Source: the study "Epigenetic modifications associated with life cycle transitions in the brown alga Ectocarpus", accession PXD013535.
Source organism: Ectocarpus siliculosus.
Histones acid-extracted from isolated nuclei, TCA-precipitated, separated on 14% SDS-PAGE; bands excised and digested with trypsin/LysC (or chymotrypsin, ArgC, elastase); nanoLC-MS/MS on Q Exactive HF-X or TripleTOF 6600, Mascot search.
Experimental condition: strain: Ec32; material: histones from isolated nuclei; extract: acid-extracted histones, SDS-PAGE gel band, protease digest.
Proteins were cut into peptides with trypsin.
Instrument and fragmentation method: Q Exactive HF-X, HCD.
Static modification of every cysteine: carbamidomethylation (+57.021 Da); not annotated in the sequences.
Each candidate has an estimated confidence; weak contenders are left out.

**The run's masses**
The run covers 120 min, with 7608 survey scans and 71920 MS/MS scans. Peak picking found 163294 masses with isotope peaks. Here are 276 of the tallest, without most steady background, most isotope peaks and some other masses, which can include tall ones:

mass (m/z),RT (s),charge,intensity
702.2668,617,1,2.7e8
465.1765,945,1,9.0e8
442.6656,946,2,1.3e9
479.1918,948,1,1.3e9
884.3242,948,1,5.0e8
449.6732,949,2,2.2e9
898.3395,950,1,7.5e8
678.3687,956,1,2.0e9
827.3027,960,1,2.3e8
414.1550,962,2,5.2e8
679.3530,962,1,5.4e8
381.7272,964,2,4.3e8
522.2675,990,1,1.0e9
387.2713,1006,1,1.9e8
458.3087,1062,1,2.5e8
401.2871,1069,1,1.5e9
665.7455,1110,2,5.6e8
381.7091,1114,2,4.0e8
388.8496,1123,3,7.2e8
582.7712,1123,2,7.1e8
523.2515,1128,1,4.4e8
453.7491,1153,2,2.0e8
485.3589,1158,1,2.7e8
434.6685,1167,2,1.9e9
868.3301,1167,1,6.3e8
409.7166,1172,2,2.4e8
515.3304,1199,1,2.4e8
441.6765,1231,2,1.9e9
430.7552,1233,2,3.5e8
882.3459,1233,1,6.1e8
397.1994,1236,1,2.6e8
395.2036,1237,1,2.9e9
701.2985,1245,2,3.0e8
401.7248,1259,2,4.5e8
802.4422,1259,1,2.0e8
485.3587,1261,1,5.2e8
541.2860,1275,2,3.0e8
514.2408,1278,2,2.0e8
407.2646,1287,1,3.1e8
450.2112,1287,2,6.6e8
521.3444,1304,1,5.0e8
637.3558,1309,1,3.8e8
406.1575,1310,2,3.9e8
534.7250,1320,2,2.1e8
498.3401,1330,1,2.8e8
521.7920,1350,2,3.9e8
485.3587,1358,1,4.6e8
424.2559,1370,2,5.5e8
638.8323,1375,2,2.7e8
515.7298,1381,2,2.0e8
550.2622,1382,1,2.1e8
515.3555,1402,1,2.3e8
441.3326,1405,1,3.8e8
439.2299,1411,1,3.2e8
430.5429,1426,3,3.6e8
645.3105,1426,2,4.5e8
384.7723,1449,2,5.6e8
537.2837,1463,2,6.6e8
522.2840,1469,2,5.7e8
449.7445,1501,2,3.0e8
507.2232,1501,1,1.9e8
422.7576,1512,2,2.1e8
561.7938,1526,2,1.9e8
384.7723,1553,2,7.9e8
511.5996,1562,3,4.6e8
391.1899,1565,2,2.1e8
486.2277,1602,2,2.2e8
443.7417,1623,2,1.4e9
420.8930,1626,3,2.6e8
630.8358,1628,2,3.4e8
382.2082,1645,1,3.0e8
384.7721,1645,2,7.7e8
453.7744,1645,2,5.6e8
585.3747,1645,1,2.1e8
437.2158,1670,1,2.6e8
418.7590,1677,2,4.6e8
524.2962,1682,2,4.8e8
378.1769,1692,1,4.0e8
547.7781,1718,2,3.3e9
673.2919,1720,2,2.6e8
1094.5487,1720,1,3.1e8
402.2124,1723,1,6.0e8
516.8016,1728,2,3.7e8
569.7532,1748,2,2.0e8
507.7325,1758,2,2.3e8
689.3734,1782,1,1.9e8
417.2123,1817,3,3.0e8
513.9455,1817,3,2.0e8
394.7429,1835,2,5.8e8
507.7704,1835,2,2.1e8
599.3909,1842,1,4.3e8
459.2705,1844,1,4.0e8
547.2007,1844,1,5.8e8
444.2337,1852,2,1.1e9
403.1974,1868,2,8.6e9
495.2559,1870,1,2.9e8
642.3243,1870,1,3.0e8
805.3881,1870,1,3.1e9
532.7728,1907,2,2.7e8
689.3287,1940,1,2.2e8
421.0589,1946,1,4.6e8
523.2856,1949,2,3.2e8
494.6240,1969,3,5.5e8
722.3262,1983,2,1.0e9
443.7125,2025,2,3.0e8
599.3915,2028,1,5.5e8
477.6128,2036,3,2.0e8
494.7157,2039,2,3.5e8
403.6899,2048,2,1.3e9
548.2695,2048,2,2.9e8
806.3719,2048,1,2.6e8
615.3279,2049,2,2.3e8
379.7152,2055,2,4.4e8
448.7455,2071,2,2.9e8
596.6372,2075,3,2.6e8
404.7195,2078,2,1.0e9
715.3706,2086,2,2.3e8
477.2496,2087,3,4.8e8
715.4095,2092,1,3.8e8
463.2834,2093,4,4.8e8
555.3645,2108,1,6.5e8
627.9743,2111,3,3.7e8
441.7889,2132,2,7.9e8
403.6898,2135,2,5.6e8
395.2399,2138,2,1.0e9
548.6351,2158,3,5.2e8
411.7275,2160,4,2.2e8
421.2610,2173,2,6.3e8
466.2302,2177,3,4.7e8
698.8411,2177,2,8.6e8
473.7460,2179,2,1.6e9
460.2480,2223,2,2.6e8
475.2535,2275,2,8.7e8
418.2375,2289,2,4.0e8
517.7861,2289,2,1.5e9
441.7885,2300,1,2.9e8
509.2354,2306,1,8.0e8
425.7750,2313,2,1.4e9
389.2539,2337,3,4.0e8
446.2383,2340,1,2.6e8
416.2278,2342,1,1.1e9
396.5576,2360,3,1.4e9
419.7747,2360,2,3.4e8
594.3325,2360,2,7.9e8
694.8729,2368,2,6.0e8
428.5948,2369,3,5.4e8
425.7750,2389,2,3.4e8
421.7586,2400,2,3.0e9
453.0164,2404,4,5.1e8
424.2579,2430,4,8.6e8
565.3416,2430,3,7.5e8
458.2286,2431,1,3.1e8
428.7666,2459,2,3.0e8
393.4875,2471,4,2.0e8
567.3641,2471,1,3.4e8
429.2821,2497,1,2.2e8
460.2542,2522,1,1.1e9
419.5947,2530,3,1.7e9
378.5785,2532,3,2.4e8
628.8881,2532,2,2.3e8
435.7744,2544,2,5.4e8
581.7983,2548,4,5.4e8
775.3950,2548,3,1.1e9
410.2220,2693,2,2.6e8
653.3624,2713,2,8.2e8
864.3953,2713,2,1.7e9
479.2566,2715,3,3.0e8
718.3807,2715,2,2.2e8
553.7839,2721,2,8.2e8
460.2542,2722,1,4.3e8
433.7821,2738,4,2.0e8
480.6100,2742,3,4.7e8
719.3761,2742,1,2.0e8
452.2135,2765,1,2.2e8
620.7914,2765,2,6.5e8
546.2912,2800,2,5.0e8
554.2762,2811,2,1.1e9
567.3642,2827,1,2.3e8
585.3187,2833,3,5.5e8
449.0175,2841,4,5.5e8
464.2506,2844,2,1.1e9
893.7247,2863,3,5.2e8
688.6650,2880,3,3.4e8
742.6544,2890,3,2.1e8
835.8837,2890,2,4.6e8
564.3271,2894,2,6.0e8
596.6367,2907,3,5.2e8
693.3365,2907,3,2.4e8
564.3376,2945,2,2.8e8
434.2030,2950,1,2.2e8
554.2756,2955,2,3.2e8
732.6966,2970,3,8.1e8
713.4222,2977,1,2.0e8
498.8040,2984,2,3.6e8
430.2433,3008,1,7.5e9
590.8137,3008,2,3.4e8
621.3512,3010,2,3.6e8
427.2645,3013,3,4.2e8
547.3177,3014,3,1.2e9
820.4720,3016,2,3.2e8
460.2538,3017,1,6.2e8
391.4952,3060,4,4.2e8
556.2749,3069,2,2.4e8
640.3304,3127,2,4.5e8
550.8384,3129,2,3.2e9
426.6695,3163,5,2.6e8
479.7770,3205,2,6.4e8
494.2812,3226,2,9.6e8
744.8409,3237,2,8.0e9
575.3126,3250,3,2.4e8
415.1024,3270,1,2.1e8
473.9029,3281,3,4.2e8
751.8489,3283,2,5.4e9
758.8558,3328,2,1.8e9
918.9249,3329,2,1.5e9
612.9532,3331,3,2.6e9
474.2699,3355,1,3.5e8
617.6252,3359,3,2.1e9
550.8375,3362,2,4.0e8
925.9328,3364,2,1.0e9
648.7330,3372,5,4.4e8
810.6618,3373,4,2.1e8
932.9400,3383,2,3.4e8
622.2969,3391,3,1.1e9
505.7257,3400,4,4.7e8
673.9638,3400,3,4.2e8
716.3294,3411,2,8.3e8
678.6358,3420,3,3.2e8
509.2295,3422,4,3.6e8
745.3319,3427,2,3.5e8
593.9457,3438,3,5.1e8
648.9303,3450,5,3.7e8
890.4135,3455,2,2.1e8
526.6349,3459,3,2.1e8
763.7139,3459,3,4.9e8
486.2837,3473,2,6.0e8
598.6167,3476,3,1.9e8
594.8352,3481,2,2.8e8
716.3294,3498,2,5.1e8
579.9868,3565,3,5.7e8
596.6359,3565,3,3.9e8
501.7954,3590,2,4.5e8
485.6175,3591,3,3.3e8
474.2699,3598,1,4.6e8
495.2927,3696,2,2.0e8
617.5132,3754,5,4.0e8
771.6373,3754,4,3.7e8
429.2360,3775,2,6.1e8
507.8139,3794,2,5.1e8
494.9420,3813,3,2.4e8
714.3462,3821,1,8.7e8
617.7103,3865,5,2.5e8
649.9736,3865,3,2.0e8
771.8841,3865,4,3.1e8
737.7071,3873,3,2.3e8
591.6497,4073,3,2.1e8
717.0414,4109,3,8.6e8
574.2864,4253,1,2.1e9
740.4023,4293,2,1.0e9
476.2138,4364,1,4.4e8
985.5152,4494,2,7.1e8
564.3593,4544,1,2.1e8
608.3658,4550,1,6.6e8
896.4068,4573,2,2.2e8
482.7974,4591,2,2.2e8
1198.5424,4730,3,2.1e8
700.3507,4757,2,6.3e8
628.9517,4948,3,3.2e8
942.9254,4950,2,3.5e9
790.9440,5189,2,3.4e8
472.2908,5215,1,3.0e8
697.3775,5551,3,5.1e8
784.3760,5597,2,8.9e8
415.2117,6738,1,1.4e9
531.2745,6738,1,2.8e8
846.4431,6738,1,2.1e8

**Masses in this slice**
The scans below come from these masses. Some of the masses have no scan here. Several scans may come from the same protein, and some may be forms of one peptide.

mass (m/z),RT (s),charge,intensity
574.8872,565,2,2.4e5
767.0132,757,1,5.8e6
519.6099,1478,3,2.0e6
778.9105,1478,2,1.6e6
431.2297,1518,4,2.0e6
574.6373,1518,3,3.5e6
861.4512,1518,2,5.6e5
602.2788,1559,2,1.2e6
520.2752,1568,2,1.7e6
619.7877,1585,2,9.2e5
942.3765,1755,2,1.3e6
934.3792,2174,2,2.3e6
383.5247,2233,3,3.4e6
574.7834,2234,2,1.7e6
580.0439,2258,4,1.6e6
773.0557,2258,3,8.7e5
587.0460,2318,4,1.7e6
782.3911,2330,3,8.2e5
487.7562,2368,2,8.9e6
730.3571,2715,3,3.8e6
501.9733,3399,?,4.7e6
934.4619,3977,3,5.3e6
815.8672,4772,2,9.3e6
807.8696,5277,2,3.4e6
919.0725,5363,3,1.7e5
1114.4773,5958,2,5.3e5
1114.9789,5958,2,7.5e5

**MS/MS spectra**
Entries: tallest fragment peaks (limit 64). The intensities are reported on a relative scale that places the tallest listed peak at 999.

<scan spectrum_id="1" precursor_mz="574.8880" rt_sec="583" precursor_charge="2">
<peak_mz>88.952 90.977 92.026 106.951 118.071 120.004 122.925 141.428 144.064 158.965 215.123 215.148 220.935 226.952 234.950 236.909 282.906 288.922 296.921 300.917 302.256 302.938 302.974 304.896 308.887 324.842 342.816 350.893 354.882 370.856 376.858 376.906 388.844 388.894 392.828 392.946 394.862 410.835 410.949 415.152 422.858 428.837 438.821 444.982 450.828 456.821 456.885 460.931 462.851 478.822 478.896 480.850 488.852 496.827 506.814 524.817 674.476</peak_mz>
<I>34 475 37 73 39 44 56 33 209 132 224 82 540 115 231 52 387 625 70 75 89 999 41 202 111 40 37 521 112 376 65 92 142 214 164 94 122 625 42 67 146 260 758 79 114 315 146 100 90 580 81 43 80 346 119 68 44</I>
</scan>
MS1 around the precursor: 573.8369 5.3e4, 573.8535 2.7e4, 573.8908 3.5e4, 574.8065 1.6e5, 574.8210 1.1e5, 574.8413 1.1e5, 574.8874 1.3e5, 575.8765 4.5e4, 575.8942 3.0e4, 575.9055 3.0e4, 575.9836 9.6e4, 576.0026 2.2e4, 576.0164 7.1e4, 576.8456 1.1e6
Identified fragments: -
Candidate sequences: no reliable match

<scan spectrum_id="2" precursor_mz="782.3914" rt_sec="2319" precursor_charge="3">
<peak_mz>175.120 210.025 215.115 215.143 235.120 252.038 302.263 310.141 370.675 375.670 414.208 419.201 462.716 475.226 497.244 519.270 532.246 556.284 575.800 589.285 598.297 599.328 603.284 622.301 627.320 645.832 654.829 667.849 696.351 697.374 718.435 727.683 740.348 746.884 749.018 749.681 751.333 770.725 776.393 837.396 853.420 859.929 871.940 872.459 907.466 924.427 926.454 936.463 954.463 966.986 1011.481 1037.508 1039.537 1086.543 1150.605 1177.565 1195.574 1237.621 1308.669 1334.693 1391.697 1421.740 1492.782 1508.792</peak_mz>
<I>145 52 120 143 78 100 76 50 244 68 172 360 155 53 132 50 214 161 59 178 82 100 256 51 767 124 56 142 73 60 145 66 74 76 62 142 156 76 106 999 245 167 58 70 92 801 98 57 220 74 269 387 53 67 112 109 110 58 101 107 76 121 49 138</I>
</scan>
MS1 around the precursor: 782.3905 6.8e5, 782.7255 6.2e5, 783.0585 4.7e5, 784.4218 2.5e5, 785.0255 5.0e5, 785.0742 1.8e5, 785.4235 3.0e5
Identified fragments:
y(1) 175.120
y(5) 475.226
y(6) 532.246
y(7) 603.284
y(8) 740.348
y(8)^2+ 370.675
y(9) 837.396
y(9)^2+ 419.201
y(10) 924.427
y(10)^2+ 462.716
y(11) 1037.508
y(11)^2+ 519.270
y(12) 1150.605
y(12)^2+ 575.800
y(13) 1237.621
y(14) 1334.693
y(14)^2+ 667.849
y(15) 1391.697
y(15)^2+ 696.351
y(16)^2+ 746.884
y(18)^2+ 859.929
b(4) 414.208
b(6) 556.284
b(7) 627.320
b(9) 853.420
b(10) 954.463
b(11) 1011.481
b(13) 1195.574
b(13)^2+ 598.297
b(14) 1308.669
b(14)^2+ 654.829
b(15) 1421.740
b(16) 1508.792
b(18)^2+ 871.940
b(19)^2+ 907.466
b(10)-H2O 936.463
b(11)-H2O^2+ 497.244
b(13)-H2O 1177.565
b(13)-H2O^2+ 589.285
b(14)-H2O^2+ 645.832
a(7) 599.328
parent-H2O^3+ 776.393
int. PH 235.120
Candidate sequences:
* RAADAAAPETGPSLLSPHAGGGGER, confident, 99%

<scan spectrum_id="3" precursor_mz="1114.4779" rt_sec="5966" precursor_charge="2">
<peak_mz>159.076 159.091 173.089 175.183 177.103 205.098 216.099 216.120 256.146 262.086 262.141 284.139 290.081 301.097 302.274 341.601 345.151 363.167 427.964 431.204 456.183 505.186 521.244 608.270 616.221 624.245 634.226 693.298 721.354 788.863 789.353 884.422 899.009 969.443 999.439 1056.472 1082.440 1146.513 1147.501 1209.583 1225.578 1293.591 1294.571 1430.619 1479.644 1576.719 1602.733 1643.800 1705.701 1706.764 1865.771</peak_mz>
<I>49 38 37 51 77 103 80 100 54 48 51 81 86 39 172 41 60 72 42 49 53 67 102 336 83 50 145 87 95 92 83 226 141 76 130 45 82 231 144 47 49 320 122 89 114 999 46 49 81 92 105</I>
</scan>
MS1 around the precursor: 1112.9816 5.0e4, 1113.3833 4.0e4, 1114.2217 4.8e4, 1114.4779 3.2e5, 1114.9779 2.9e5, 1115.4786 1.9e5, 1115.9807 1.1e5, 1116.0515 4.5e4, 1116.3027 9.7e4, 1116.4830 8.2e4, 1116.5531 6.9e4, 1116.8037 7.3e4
Identified fragments:
y(2) 262.141
y(4) 521.244
y(5) 608.270
y(6) 721.354
y(7) 884.422
y(8) 999.439
y(9) 1146.513
y(10) 1293.591
y(11) 1479.644
y(12) 1576.719
y(12)^2+ 788.863
y(14) 1865.771
b(2) 205.098
b(4) 363.167
b(9) 1082.440
b(4)-H2O 345.151
b(5)-H2O 505.186
b(6)-H2O 634.226
a(2) 177.103
int. GT 159.076
int. PW-CO 256.146
int. TC 262.086
int. PW 284.139
int. CE 290.081
imm. W 159.091
Candidate sequences:
* GFGTCEPWFFDYISCVDK, confident, 99%

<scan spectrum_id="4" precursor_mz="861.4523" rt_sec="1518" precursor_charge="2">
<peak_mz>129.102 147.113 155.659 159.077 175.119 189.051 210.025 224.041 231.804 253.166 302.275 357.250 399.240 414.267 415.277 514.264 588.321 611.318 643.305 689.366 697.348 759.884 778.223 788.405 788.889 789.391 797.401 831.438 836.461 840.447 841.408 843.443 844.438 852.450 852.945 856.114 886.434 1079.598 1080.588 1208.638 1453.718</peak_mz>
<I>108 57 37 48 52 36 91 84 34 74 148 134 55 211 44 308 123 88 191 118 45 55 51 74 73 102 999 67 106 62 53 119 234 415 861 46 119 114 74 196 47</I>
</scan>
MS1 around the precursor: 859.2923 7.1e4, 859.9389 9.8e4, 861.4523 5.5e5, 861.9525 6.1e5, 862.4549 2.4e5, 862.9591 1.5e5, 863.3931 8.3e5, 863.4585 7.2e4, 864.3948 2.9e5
Identified fragments:
y(1) 147.113
y(5) 611.318
y(7) 836.461
y(9) 1079.598
b(3) 399.240
b(4) 514.264
b(5) 643.305
b(7) 886.434
b(10) 1208.638
b(12)^2+ 759.884
b(13)^2+ 788.405
y(1)-H2O 129.102
b(2)-NH3 253.166
parent-H2O^2+ 852.450
parent-NH3^2+ 852.945
Candidate sequences:
* LREDESRPKPFYGK, confident, 99%

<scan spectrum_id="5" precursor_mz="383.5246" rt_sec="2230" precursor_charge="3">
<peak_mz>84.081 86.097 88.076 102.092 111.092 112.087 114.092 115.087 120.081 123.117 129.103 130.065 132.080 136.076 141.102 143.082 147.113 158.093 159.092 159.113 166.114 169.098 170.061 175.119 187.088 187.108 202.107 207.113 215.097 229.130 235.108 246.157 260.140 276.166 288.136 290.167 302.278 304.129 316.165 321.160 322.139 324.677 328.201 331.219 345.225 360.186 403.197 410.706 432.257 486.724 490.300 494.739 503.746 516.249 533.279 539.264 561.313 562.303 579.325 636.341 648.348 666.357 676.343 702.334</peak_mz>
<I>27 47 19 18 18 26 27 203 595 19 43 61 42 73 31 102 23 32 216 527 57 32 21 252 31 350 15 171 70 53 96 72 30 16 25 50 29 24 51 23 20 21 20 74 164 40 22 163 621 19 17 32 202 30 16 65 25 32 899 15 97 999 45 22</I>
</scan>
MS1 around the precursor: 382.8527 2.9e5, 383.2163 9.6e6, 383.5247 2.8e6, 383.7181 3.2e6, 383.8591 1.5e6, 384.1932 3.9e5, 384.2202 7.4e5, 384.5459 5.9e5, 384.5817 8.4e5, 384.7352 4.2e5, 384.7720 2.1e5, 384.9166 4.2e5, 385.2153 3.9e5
Identified fragments:
y(1) 175.119
y(2) 331.219
y(2)^2+ 166.114
y(4) 533.279
y(5)^2+ 360.186
y(6)^2+ 410.706
y(7)^2+ 503.746
y(8)^2+ 539.264
b(2) 143.082
y(1)-NH3 158.093
y(4)-NH3 516.249
y(5)-NH3 702.334
y(7)-H2O^2+ 494.739
a(2) 115.087
imm. R-NH3 112.087
imm. W 159.092
Candidate sequences:
* AAWTWSDRR, confident, 99%

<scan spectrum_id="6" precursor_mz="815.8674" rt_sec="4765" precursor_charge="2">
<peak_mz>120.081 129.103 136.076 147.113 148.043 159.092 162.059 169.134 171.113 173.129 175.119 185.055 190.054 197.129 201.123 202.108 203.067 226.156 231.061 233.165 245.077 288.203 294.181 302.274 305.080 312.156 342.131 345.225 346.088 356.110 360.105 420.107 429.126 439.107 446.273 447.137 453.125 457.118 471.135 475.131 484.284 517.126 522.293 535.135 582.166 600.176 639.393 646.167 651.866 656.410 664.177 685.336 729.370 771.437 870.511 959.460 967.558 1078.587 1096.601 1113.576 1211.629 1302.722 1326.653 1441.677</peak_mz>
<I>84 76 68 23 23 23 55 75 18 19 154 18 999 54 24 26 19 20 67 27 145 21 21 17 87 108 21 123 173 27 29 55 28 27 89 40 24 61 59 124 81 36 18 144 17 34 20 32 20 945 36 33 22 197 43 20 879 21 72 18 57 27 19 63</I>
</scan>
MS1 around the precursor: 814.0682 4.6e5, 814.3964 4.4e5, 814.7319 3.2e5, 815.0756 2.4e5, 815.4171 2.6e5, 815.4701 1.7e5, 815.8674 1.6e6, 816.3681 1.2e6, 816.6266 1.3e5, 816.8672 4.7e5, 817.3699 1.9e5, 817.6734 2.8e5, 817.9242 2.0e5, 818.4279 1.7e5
Identified fragments:
y(1) 175.119
y(2) 288.203
y(3) 345.225
y(4) 446.273
y(6) 656.410
y(7) 771.437
y(8) 870.511
y(9) 967.558
y(9)^2+ 484.284
y(10) 1096.601
y(11) 1211.629
y(12) 1326.653
y(13) 1441.677
b(1) 190.054
b(2) 305.080
b(3) 420.107
b(4) 535.135
b(5) 664.177
y(10)-H2O 1078.587
b(3)-CH4SO 356.110
b(4)-CH4SO 471.135
b(4)-H2O 517.126
b(5)-CH4SO 600.176
b(5)-H2O 646.167
a(1) 162.059
int. PV-CO 169.134
int. GI 171.113
int. PV 197.129
int. DD-CO 203.067
int. DD 231.061
int. DE 245.077
int. PVD 312.156
int. DEP 342.131
int. DDD 346.088
int. DDE 360.105
int. DDDE 475.131
int. PVDPL 522.293
Candidate sequences:
* (ac)-M(ox)DDDEPVDPLTGIR, confident, 99%

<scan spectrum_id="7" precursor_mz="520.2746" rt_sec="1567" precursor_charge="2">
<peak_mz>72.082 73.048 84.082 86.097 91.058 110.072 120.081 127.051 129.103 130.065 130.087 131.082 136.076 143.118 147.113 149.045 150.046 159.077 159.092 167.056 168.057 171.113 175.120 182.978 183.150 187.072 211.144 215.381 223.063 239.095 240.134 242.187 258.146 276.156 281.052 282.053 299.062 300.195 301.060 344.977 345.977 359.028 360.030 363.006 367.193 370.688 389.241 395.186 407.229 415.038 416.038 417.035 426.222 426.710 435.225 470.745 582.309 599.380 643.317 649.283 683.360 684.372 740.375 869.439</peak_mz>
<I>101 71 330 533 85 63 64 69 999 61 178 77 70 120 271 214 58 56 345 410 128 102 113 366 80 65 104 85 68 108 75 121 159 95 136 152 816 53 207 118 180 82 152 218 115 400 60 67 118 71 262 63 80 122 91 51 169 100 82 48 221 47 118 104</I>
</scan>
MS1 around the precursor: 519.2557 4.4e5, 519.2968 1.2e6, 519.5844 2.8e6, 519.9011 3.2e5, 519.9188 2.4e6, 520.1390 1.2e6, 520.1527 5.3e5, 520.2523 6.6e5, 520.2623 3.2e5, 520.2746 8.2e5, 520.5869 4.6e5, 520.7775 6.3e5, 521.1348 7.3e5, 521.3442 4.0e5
Identified fragments:
y(1) 175.120
y(3) 426.222
y(5) 582.309
y(6) 683.360
y(7) 869.439
y(7)^2+ 435.225
y(8)^2+ 470.745
b(2) 171.113
y(7)-NH3^2+ 426.710
b(7)-H2O^2+ 367.193
a(2) 143.118
imm. V 72.082
imm. H 110.072
imm. W 159.092
Candidate sequences:
* VAWTGVHNR, confident, 99%

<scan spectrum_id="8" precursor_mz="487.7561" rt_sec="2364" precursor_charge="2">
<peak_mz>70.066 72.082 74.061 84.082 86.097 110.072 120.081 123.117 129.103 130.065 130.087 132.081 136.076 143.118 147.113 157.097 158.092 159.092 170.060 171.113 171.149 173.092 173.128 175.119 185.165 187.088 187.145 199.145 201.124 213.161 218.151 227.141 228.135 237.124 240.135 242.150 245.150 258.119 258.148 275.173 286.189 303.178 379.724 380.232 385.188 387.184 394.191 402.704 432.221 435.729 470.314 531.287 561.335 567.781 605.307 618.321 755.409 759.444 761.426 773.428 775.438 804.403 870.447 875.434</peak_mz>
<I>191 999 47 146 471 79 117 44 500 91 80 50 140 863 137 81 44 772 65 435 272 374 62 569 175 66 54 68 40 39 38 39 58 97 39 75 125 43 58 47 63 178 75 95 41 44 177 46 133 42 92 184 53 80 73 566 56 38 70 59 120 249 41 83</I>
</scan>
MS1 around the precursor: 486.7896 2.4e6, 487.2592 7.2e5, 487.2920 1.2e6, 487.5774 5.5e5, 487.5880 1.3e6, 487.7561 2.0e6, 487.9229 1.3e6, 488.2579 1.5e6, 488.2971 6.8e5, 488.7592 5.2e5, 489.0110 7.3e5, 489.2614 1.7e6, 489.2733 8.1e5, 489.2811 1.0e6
Identified fragments:
y(1) 175.119
y(2) 303.178
y(3) 432.221
y(4) 531.287
y(5) 618.321
y(6) 804.403
y(6)^2+ 402.704
y(7) 875.434
b(2) 171.113
y(1)-NH3 158.092
y(6)-NH3^2+ 394.191
a(2) 143.118
imm. V 72.082
imm. W 159.092
Candidate sequences:
* VAWSVEQR, confident, 99%

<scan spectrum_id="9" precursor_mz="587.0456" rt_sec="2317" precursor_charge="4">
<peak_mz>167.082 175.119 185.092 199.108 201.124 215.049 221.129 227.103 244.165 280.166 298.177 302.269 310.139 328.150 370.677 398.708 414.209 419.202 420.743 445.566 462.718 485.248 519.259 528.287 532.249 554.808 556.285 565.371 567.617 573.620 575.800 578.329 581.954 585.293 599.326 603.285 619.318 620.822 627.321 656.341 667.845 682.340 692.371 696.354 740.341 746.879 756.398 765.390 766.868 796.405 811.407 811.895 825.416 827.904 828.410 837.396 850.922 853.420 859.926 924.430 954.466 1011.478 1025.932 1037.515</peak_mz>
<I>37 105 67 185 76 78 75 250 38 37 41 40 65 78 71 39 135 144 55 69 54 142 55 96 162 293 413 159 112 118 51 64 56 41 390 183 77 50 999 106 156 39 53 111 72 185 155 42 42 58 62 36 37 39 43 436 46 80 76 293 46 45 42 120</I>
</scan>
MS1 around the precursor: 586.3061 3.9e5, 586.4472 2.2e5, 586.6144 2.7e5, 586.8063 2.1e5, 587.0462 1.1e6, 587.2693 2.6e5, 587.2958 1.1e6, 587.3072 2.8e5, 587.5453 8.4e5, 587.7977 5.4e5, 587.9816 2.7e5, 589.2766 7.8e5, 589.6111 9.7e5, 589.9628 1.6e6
Same neutral mass as scan 2, in a different charge state and at about the same time. The peaks in common include scan 2's y(10)^2+, y(11), y(11)^2+, y(12)^2+, y(14)^2+, y(15)^2+, y(16)^2+ and y(18)^2+.
Identified fragments:
y(1) 175.119
y(6) 532.249
y(7) 603.285
y(8) 740.341
y(8)^2+ 370.677
y(9) 837.396
y(9)^2+ 419.202
y(10) 924.430
y(10)^2+ 462.718
y(11) 1037.515
y(11)^2+ 519.259
y(12)^2+ 575.800
y(13)^2+ 619.318
y(14)^2+ 667.845
y(14)^3+ 445.566
y(15)^2+ 696.354
y(16)^2+ 746.879
y(17)^2+ 811.407
y(18)^2+ 859.926
y(18)^3+ 573.620
b(4) 414.209
b(5) 485.248
b(6) 556.285
b(7) 627.321
b(9) 853.420
b(10) 954.466
b(11) 1011.478
y(18)-H2O^2+ 850.922
a(6) 528.287
a(7) 599.326
a(9) 825.416
int. PS-H2O 167.082
int. PS 185.092
int. PE-CO 199.108
int. SL 201.124
int. PE 227.103
int. PSL-H2O 280.166
int. PSL 298.177
int. PET-H2O 310.139
int. PET 328.150
Candidate sequences:
* RAADAAAPETGPSLLSPHAGGGGER, confident, 99%

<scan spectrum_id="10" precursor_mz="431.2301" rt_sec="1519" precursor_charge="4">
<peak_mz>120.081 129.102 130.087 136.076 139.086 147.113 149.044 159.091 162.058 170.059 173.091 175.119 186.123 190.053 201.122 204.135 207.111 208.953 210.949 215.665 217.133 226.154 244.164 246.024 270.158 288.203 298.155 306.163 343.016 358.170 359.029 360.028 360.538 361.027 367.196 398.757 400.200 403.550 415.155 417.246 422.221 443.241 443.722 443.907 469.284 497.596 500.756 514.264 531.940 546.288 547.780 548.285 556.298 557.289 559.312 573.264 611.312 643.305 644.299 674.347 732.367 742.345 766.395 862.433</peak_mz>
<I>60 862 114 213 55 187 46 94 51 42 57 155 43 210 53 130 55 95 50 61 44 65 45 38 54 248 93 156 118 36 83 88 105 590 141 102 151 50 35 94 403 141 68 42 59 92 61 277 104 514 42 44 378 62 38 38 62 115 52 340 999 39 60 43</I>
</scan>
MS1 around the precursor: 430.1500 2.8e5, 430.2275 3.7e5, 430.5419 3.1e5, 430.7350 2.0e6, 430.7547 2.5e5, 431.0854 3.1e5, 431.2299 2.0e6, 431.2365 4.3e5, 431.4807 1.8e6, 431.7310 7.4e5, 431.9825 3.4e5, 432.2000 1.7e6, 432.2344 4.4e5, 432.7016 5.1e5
Same neutral mass as scan 4, at another charge and at about the same time. The peaks in common include that scan's b(4), b(5), y(1) and y(5).
Identified fragments:
y(1) 147.113
y(2) 204.135
y(3) 367.196
y(5) 611.312
y(5)^2+ 306.163
y(9)^3+ 360.538
b(4) 514.264
b(5) 643.305
b(7)^2+ 443.722
b(9)^2+ 556.298
b(10)^3+ 403.550
y(1)-H2O 129.102
y(1)-NH3 130.087
y(2)-H2O 186.123
b(9)-NH3^2+ 547.780
imm. F 120.081
imm. Y 136.076
b(9)-NH3^2+ isotope 548.285
Candidate sequences:
* LREDESRPKPFYGK, confident, 99%

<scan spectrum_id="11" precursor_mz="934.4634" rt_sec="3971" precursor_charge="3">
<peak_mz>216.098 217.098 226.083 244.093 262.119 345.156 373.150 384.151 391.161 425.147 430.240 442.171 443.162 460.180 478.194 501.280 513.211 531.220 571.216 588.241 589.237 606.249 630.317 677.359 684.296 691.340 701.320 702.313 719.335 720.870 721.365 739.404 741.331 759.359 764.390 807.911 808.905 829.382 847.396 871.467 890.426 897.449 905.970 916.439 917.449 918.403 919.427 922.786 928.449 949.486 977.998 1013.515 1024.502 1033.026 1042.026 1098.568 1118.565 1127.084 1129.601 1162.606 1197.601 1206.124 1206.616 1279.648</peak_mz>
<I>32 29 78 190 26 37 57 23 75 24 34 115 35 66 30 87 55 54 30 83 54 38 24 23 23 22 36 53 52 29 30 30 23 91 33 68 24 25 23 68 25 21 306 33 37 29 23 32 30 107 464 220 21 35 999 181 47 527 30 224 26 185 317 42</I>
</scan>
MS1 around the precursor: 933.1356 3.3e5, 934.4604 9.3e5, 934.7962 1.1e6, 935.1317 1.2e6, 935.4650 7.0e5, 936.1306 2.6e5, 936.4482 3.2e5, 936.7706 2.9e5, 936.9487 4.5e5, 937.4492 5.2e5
Identified fragments:
y(4) 430.240
y(5) 501.280
y(6) 630.317
y(7) 759.359
y(12)^2+ 677.359
y(13)^2+ 720.870
y(14)^2+ 764.390
y(15)^2+ 807.911
y(17)^2+ 905.970
y(18)^2+ 949.486
y(19)^2+ 977.998
y(20)^2+ 1013.515
y(21)^2+ 1042.026
y(22)^2+ 1098.568
y(23)^2+ 1127.084
y(24)^2+ 1162.606
y(25)^2+ 1206.124
y(26)^2+ 1279.648
b(2) 244.093
b(3) 391.161
b(4) 478.194
b(6) 606.249
b(7) 719.335
b(9) 847.396
y(17)-NH3^2+ 897.449
y(21)-H2O^2+ 1033.026
y(23)-NH3^2+ 1118.565
y(25)-NH3^2+ 1197.601
b(2)-H2O 226.083
b(3)-H2O 373.150
b(4)-H2O 460.180
b(5)-H2O 531.220
b(6)-H2O 588.241
b(7)-H2O 701.320
b(7)-NH3 702.313
b(9)-H2O 829.382
a(2) 216.098
a(7) 691.340
parent-H2O^3+ 928.449
int. NF 262.119
y(25)^2+ isotope 1206.616
Candidate sequences:
* ENFSAGLGAGSPVSSSPLLRDEEAPTGR, confident, 99%

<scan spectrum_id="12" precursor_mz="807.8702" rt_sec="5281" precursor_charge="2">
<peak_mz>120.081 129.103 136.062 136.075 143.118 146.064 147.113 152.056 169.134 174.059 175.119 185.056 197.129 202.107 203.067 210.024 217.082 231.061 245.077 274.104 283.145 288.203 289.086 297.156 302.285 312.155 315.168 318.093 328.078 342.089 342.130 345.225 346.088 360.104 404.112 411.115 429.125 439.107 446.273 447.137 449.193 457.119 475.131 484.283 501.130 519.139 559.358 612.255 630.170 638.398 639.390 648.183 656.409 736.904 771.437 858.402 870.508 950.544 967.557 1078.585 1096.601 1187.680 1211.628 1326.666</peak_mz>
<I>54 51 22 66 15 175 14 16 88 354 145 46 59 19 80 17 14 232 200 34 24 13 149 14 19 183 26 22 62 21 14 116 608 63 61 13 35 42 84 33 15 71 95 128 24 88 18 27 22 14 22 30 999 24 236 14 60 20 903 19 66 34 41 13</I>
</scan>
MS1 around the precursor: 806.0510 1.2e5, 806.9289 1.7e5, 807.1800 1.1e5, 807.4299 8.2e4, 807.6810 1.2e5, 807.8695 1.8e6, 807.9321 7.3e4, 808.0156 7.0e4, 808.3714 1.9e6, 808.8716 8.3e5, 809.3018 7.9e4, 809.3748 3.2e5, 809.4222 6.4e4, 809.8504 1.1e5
Relative to scan 6, this peptide measures about 15.99 Da lighter. Shared peaks include scan 6's y(6), y(7), y(8), y(9), y(9)^2+, y(10), y(11) and y(12). Shifted by that mass: that scan's b(1) to 174.059, b(2) to 289.086, b(3) to 404.112, b(4) to 519.139, b(5) to 648.183.
Identified fragments:
y(1) 175.119
y(2) 288.203
y(3) 345.225
y(4) 446.273
y(5) 559.358
y(6) 656.409
y(7) 771.437
y(8) 870.508
y(9) 967.557
y(9)^2+ 484.283
y(10) 1096.601
y(11) 1211.628
y(12) 1326.666
b(1) 174.059
b(2) 289.086
b(3) 404.112
b(4) 519.139
b(5) 648.183
y(6)-H2O 638.398
y(10)-H2O 1078.585
b(4)-H2O 501.130
b(5)-H2O 630.170
a(1) 146.064
int. PV-CO 169.134
int. PV 197.129
int. DD-CO 203.067
int. DE-CO 217.082
int. DD 231.061
int. DE 245.077
int. PVD 312.155
int. DEP 342.130
int. DDD 346.088
int. DDE 360.104
int. DDDE 475.131
Candidate sequences:
* (ac)-MDDDEPVDPLTGIR, confident, 99%

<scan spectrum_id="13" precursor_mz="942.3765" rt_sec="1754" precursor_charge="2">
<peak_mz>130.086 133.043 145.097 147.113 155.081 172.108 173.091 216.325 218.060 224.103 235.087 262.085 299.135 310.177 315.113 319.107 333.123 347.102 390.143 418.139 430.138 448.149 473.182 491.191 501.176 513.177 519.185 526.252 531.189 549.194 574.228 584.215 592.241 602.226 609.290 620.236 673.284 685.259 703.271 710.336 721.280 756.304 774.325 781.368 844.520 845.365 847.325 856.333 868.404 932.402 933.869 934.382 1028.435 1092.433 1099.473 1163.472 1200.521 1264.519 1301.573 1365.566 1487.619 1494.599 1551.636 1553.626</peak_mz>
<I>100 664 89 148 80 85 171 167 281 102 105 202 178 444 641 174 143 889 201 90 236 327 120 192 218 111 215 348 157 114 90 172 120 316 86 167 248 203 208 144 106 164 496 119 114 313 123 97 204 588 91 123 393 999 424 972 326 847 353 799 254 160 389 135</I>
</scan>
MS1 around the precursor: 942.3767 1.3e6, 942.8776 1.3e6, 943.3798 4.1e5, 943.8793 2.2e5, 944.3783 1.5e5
Identified fragments:
y(1) 147.113
y(2) 310.177
y(4) 526.252
y(5) 673.284
y(6) 774.325
y(7) 845.365
y(8) 932.402
y(9) 1092.433
y(10) 1163.472
y(11) 1264.519
y(12) 1365.566
y(13) 1494.599
y(14) 1551.636
y(15)^2+ 856.333
b(2) 173.091
b(3) 333.123
b(4) 390.143
b(5) 519.185
b(6) 620.236
b(7) 721.280
y(1)-NH3 130.086
y(5)-CH4SO 609.290
y(6)-CH4SO 710.336
y(7)-CH4SO 781.368
y(8)-CH4SO 868.404
y(9)-CH4SO 1028.435
y(10)-CH4SO 1099.473
y(11)-CH4SO 1200.521
y(12)-CH4SO 1301.573
y(15)-H2O^2+ 847.325
b(2)-H2O 155.081
b(3)-H2O 315.113
b(5)-H2O 501.176
b(6)-H2O 602.226
b(7)-H2O 703.271
a(2) 145.097
a(5) 491.191
a(6) 592.241
parent-NH3^2+ 933.869
int. CG 218.060
int. TC 262.085
int. TCG 319.107
int. CGE 347.102
int. TCGE 448.149
imm. C(cam) 133.043
Candidate sequences:
* ATCGETTACSATM(ox)SEYK, confident, 99%

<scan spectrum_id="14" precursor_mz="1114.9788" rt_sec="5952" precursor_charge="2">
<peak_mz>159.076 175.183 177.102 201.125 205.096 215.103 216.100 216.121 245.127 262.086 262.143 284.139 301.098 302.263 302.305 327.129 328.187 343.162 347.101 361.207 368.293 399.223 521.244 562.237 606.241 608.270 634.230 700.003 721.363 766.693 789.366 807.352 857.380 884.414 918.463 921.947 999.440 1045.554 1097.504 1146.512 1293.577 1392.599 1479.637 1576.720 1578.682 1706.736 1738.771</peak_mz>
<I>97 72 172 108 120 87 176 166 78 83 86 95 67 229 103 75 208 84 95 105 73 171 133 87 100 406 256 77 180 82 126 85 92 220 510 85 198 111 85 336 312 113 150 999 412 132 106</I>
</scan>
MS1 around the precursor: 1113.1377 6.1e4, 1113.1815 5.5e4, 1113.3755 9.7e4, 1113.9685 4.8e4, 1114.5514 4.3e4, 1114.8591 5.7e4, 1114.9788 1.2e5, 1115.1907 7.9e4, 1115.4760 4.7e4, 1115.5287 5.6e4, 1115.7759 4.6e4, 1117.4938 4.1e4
Identified fragments:
y(2) 262.143
y(3) 361.207
y(4) 521.244
y(5) 608.270
y(6) 721.363
y(7) 884.414
y(8) 999.440
y(9) 1146.512
y(10) 1293.577
y(11) 1479.637
y(12) 1576.720
b(2) 205.096
b(6)-H2O 634.230
a(2) 177.102
int. GT 159.076
int. IS 201.125
int. VD 215.103
int. TC 262.086
int. PW 284.139
Candidate sequences:
* GFGTCEPWFFDYISCVDK picked at isotope +1, confident, 99%

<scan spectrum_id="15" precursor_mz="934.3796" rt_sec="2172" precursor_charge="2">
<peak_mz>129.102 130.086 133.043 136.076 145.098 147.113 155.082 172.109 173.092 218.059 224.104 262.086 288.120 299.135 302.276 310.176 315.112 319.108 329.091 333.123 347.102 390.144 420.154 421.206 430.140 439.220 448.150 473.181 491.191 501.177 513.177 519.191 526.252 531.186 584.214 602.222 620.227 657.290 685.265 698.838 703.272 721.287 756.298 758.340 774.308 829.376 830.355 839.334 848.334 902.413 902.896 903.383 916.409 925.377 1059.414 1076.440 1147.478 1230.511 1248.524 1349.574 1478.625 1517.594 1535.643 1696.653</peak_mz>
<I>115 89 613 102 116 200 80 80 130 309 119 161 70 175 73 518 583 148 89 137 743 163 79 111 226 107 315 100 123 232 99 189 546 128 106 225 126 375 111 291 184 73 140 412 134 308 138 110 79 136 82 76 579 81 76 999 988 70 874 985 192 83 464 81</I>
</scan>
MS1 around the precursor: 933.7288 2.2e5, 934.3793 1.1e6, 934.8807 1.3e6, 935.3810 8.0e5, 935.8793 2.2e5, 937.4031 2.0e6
Relative to scan 13, this peptide measures about 15.99 Da lighter. Shared peaks include that scan's b(2), b(3), b(4), b(5), b(7), y(1), y(2) and y(4). Shifted by that mass: scan 13's y(5) to 657.290, y(6) to 758.340, y(7) to 829.376, y(8) to 916.409, y(9) to 1076.440.
Identified fragments:
y(1) 147.113
y(2) 310.176
y(3) 439.220
y(4) 526.252
y(5) 657.290
y(6) 758.340
y(7) 829.376
y(8) 916.409
y(9) 1076.440
y(10) 1147.478
y(11) 1248.524
y(12) 1349.574
y(13) 1478.625
y(14) 1535.643
y(15)^2+ 848.334
b(2) 173.092
b(3) 333.123
b(4) 390.144
b(5) 519.191
b(7) 721.287
y(1)-H2O 129.102
y(1)-NH3 130.086
y(3)-H2O 421.206
y(9)-NH3 1059.414
y(11)-H2O 1230.511
y(15)-H2O^2+ 839.334
b(2)-H2O 155.082
b(3)-H2O 315.112
b(5)-H2O 501.177
b(6)-H2O 602.222
b(7)-H2O 703.272
b(8)-H2O 774.308
a(2) 145.098
a(5) 491.191
parent-H2O^2+ 925.377
int. CG 218.059
int. TC 262.086
int. GET 288.120
int. TCG 319.108
int. CGE-H2O 329.091
int. CGE 347.102
int. TACS 420.154
int. TCGE 448.150
imm. C(cam) 133.043
imm. Y 136.076
Candidate sequences:
* ATCGETTACSATMSEYK, confident, 99%

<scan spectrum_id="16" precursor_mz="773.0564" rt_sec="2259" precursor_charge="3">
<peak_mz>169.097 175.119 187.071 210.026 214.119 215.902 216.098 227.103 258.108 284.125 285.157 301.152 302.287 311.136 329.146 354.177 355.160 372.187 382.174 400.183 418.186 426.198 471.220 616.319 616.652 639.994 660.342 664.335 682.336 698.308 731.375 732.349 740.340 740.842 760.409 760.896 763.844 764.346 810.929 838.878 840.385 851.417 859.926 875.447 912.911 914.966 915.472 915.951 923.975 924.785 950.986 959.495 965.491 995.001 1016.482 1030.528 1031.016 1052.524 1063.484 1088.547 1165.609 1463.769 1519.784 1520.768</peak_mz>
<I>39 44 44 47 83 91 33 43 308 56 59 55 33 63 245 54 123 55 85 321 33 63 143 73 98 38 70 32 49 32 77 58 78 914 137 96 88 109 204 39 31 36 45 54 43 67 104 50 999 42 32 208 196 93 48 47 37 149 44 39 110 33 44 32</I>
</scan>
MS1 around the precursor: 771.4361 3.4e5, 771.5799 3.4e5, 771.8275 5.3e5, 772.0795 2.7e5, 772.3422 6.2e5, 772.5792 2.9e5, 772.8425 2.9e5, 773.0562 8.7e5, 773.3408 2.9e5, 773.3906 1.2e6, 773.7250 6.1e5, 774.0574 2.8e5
Identified fragments:
y(7) 660.342
y(8) 731.375
y(10) 965.491
y(11) 1052.524
y(12) 1165.609
y(16) 1519.784
y(16)^2+ 760.409
y(17)^2+ 810.929
y(18)^2+ 875.447
y(19)^2+ 923.975
y(20)^2+ 959.495
y(21)^2+ 995.001
y(22)^2+ 1030.528
b(3) 258.108
b(4) 329.146
b(5) 400.183
b(6) 471.220
y(9)-NH3 851.417
y(19)-H2O^2+ 914.966
y(20)-NH3^2+ 950.986
b(4)-H2O 311.136
b(5)-H2O 382.174
a(4) 301.152
a(5) 372.187
int. AP 169.097
int. AD 187.071
int. AAA 214.119
int. PE 227.103
y(19)-H2O^2+ isotope 915.472
Candidate sequences:
* AADAAAPETGPSLLSPHAGGGGERK, confident, 99%

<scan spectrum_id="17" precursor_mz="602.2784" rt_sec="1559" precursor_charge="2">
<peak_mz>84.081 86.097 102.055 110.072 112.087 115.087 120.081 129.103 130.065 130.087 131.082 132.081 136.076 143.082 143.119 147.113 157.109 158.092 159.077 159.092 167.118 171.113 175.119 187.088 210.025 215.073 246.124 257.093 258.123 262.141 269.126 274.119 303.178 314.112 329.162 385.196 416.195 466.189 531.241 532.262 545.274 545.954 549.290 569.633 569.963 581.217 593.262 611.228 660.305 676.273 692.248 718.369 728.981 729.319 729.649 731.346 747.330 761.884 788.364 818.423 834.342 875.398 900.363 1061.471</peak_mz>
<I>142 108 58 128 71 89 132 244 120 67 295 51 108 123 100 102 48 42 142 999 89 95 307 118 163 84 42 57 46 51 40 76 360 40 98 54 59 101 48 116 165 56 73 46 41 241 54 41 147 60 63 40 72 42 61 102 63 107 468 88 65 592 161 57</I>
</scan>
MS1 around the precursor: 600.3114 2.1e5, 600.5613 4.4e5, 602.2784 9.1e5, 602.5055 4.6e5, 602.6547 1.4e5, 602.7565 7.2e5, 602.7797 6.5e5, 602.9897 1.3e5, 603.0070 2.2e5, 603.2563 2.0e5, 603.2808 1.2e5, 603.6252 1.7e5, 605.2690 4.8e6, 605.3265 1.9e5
Identified fragments:
y(1) 175.119
y(2) 303.178
y(4) 545.274
y(5) 660.305
y(6) 731.346
y(7) 788.364
y(8) 875.398
y(9) 1061.471
y(9)^2+ 531.241
b(2) 143.082
b(3) 329.162
b(4) 416.195
y(1)-H2O 157.109
y(1)-NH3 158.092
a(2) 115.087
int. WS-CO 246.124
int. AW 258.123
int. WS 274.119
imm. R-NH3 112.087
imm. W 159.092
Candidate sequences:
* AAWSGADQNQR, confident, 99%

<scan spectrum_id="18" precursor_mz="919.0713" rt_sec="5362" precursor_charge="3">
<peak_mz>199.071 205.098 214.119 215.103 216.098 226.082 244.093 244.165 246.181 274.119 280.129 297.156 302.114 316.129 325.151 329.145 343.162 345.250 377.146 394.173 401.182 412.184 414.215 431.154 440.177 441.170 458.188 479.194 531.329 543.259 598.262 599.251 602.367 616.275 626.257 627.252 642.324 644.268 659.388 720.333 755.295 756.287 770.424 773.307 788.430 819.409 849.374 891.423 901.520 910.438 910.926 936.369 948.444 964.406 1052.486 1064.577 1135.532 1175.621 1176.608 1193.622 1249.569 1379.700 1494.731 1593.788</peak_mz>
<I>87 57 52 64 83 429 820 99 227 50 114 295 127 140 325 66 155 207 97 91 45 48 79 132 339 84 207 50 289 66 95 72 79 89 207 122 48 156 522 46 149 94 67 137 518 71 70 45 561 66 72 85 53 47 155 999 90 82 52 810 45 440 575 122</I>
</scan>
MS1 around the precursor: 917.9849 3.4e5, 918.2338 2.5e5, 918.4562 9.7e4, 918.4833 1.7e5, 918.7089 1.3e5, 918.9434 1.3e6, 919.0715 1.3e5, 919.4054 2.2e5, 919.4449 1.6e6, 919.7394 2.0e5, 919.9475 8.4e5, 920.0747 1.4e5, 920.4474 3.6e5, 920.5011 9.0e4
Relative to scan 3, this peptide measures about 527.25 Da heavier. Recurring here: scan 3's b(2). Moved by the same mass, divided by the ion's charge: that scan's y(5) to 1135.532 (y(10) here), y(12)^2+ to 1052.486 (y(17)^2+ here).
Identified fragments:
y(2) 244.165
y(10) 1135.532
y(15)^2+ 910.926
y(17)^2+ 1052.486
b(2) 205.098
Candidate sequences:
* GFGTCEPWFFDYISCVDKCAAPK, tentative, 60%
* anything else, tentative, 40%
Probable co-eluting peptide: ENVDWEYLEGAWVVK (2+, m/z 918.94): b(2) 244.093, y(2) 246.181, b(3) 343.162, y(3) 345.250, b(4) 458.188, y(4) 531.329, y(5) 602.367, b(5) 644.268, y(6) 659.388, b(6) 773.307, y(7) 788.430, y(8) 901.520, b(7) 936.369, y(9) 1064.577, y(10) 1193.622, y(11) 1379.700, y(12) 1494.731

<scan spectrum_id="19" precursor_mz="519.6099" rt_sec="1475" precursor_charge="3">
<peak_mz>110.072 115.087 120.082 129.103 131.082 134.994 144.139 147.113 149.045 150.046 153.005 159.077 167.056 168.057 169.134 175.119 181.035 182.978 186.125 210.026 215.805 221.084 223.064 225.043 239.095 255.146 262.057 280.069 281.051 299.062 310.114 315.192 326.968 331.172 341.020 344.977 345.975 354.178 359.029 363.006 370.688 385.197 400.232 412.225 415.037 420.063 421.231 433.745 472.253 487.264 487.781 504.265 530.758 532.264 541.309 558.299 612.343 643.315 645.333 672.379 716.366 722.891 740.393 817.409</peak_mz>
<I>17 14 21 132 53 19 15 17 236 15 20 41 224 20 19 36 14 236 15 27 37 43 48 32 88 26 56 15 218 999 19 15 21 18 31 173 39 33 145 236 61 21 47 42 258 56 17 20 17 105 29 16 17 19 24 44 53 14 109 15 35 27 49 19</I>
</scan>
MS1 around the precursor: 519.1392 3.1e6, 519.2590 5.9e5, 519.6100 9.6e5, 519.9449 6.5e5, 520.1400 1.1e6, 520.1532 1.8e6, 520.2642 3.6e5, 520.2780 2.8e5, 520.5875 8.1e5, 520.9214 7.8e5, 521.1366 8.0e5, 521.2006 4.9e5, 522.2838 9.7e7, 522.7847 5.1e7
Identified fragments:
y(1) 175.119
y(4) 400.232
y(5) 487.264
y(6) 558.299
y(7) 645.333
y(8) 716.366
y(9) 817.409
b(3) 331.172
b(5) 541.309
b(6) 612.343
b(7) 740.393
b(8)^2+ 421.231
y(2)-NH3 255.146
b(8)-H2O^2+ 412.225
Candidate sequences:
* SSRPLAQTASASGAPR, fairly confident, 90%

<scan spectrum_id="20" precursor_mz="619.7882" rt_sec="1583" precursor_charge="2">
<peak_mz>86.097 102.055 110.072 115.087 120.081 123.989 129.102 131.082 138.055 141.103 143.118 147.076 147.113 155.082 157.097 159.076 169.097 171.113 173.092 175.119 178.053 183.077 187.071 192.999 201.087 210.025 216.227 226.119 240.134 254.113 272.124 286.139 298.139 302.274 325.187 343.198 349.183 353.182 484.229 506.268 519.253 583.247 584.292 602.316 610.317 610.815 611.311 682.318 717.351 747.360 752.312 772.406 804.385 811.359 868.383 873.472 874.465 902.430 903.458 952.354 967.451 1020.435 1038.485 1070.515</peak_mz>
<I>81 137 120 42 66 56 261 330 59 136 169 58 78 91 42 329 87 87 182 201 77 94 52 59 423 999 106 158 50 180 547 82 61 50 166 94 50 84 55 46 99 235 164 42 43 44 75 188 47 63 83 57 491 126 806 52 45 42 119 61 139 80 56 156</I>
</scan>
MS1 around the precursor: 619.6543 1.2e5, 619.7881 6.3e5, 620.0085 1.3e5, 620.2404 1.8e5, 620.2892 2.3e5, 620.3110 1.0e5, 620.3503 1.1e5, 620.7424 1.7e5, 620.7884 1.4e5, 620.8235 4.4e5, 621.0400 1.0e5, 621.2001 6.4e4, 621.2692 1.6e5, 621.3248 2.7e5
Identified fragments:
y(1) 175.119
y(3) 349.183
y(5) 583.247
y(6) 682.318
y(7) 811.359
y(8) 868.383
y(9) 967.451
y(9)^2+ 484.229
y(10) 1038.485
b(2) 201.087
b(3) 272.124
y(5)-CH4SO 519.253
y(7)-CH4SO 747.360
y(8)-CH4SO 804.385
y(9)-CH4SO 903.458
b(2)-H2O 183.077
b(3)-H2O 254.113
b(4)-H2O 353.182
a(1) 102.055
a(2) 173.092
int. VGE 286.139
Candidate sequences:
* EAAVGEVSM(ox)SSR, confident, 99%

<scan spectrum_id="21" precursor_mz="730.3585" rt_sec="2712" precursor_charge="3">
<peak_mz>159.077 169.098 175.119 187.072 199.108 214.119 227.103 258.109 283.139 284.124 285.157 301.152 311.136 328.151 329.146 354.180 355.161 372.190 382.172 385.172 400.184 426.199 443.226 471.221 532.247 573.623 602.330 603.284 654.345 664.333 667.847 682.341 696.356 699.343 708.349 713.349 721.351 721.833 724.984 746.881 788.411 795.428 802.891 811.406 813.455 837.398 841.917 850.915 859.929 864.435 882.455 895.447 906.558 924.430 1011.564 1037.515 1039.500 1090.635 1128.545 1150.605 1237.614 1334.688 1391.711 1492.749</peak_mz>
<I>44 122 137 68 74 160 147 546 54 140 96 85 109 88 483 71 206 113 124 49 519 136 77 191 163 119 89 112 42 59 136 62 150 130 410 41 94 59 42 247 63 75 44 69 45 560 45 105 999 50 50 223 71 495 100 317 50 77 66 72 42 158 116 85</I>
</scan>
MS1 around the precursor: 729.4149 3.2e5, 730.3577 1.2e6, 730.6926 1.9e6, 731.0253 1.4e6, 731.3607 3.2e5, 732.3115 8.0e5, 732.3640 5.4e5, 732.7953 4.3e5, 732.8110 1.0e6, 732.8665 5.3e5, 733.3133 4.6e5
Relative to scan 16, the neutral mass is about 128.09 Da lighter. The peaks in common include scan 16's b(3), b(4), b(5) and b(6). Shifted by that mass: that scan's y(7) to 532.247 (y(6) here), y(8) to 603.284 (y(7) here), y(10) to 837.398 (y(9) here), y(11) to 924.430 (y(10) here), y(12) to 1037.515 (y(11) here).
Identified fragments:
y(1) 175.119
y(6) 532.247
y(7) 603.284
y(9) 837.398
y(10) 924.430
y(11) 1037.515
y(12) 1150.605
y(14) 1334.688
y(14)^2+ 667.847
y(15) 1391.711
y(15)^2+ 696.356
y(16) 1492.749
y(16)^2+ 746.881
y(17)^2+ 811.406
y(18)^2+ 859.929
y(19)^2+ 895.447
b(3) 258.109
b(4) 329.146
b(5) 400.184
b(6) 471.221
y(17)-NH3^2+ 802.891
y(18)-H2O^2+ 850.915
b(4)-H2O 311.136
b(5)-H2O 382.172
a(4) 301.152
a(5) 372.190
a(6) 443.226
int. TG 159.077
int. AP 169.098
int. AD 187.072
int. PE-CO 199.108
int. AAA 214.119
int. PE 227.103
int. PET 328.151
int. PETG 385.172
Candidate sequences:
* AADAAAPETGPSLLSPHAGGGGER, confident, 99%

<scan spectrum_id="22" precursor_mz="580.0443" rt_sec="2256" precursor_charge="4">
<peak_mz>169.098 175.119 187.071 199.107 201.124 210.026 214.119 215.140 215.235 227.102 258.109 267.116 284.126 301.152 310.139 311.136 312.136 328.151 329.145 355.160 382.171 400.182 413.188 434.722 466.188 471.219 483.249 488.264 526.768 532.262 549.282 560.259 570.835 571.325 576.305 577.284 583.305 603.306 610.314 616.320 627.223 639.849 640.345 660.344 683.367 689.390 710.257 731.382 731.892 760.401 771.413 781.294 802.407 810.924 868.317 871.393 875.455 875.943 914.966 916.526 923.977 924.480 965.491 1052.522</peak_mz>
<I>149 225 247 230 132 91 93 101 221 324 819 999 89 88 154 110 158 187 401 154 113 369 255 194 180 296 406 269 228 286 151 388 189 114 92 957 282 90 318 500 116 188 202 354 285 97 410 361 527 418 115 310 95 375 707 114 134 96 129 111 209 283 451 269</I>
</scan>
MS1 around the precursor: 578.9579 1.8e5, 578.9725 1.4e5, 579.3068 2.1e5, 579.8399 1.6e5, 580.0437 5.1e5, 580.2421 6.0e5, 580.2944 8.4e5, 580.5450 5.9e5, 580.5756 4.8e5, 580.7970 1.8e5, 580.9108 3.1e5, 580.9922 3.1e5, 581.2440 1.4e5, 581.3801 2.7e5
Same neutral mass as scan 16, in a different charge state and at about the same time. Recurring here: scan 16's y(7), y(8), y(10), y(11), y(16)^2+, y(17)^2+, y(18)^2+ and y(19)^2+.
Identified fragments:
y(7) 660.344
y(8) 731.382
y(9)^2+ 434.722
y(10) 965.491
y(10)^2+ 483.249
y(11) 1052.522
y(11)^2+ 526.768
y(12)^2+ 583.305
y(13)^2+ 639.849
y(14)^2+ 683.367
y(15)^2+ 731.892
y(15)^3+ 488.264
y(16)^2+ 760.401
y(17)^2+ 810.924
y(18)^2+ 875.455
y(19)^2+ 923.977
y(19)^3+ 616.320
b(3) 258.109
b(4) 329.145
b(5) 400.182
b(6) 471.219
y(17)-NH3^2+ 802.407
y(19)-H2O^2+ 914.966
b(4)-H2O 311.136
b(5)-H2O 382.171
a(4) 301.152
int. AP 169.098
int. AD 187.071
int. PE-CO 199.107
int. SL 201.124
int. AAA 214.119
int. PE 227.102
int. PET-H2O 310.139
int. PET 328.151
y(13)^2+ isotope 640.345
y(19)^2+ isotope 924.480
Candidate sequences:
* AADAAAPETGPSLLSPHAGGGGERK, confident, 99%

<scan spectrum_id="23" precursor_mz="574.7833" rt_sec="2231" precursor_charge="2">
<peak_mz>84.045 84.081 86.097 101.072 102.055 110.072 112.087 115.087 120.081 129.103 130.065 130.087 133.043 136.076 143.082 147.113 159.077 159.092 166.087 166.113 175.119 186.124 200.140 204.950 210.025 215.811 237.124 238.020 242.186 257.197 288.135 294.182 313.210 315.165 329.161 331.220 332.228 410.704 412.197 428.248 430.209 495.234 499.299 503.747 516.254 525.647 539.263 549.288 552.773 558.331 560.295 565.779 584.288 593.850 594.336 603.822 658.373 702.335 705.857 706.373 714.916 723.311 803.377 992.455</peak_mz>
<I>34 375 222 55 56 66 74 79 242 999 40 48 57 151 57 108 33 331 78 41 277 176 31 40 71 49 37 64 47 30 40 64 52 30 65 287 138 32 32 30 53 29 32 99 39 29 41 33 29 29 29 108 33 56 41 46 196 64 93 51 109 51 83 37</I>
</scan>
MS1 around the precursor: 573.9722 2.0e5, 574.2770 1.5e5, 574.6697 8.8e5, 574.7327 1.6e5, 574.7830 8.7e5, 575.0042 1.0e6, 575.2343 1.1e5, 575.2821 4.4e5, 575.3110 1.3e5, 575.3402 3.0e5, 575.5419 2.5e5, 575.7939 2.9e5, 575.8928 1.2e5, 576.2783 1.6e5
Same neutral mass as scan 5, in a different charge state and at about the same time. The peaks in common include that scan's b(2), y(1), y(2), y(6)^2+, y(7)^2+ and y(8)^2+.
Identified fragments:
y(1) 175.119
y(2) 331.220
y(6)^2+ 410.704
y(7)^2+ 503.747
y(8)^2+ 539.263
b(2) 143.082
b(3) 329.161
b(4) 430.209
y(2)-H2O 313.210
y(4)-NH3 516.254
y(5)-NH3 702.335
y(6)-NH3 803.377
y(7)-NH3^2+ 495.234
b(4)-H2O 412.197
a(2) 115.087
parent-H2O^2+ 565.779
imm. R-NH3 112.087
imm. W 159.092
Candidate sequences:
* AAWTWSDRR, confident, 99%

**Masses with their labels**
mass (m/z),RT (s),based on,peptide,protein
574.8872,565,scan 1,unassigned,-
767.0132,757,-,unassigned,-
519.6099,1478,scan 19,SSRPLAQTASASGAPR,bor1
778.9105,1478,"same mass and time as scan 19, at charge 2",SSRPLAQTASASGAPR,bor1
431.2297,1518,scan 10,LREDESRPKPFYGK,bor1
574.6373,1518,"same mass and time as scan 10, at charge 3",LREDESRPKPFYGK,bor1
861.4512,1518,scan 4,LREDESRPKPFYGK,bor1
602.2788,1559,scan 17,AAWSGADQNQR,bor1
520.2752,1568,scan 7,VAWTGVHNR,bor1
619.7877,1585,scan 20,EAAVGEVSM(ox)SSR,bor1
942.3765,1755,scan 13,ATCGETTACSATM(ox)SEYK,QCR
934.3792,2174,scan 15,ATCGETTACSATMSEYK,QCR
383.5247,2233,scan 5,AAWTWSDRR,bor1
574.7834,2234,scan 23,AAWTWSDRR,bor1
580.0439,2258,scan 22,AADAAAPETGPSLLSPHAGGGGERK,bor1
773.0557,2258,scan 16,AADAAAPETGPSLLSPHAGGGGERK,bor1
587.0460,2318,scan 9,RAADAAAPETGPSLLSPHAGGGGER,bor1
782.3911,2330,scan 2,RAADAAAPETGPSLLSPHAGGGGER,bor1
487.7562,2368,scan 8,VAWSVEQR,bor1
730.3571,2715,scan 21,AADAAAPETGPSLLSPHAGGGGER,bor1
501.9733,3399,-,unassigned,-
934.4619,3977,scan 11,ENFSAGLGAGSPVSSSPLLRDEEAPTGR,bor1
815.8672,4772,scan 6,(ac)-M(ox)DDDEPVDPLTGIR,QCR
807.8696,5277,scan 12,(ac)-MDDDEPVDPLTGIR,QCR
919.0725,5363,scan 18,GFGTCEPWFFDYISCVDKCAAPK (uncertain),"QCR, if the peptide is right"
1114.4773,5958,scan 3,GFGTCEPWFFDYISCVDK,QCR
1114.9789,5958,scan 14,GFGTCEPWFFDYISCVDK picked at isotope +1,QCR

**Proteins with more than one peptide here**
- Scans 2, 4, 5, 7, 8, 9, 10, 11, 16, 17, 19, 20, 21, 22 and 23: 11 peptides of Boron transporter 1 (bor1, D7FMX9). These scans cover residues 79-89, 92-152, 164-200, 205-212 and 216-231 of its 789 residues.
- Scans 3, 6, 12, 13, 14 and 15: 3 peptides of Ubiquinol cytochrome c reductase subunit 6 (QCR, D8LEI8). These scans cover residues 1-31 and 41-58 of its 69 residues. Scan 18 may belong here too.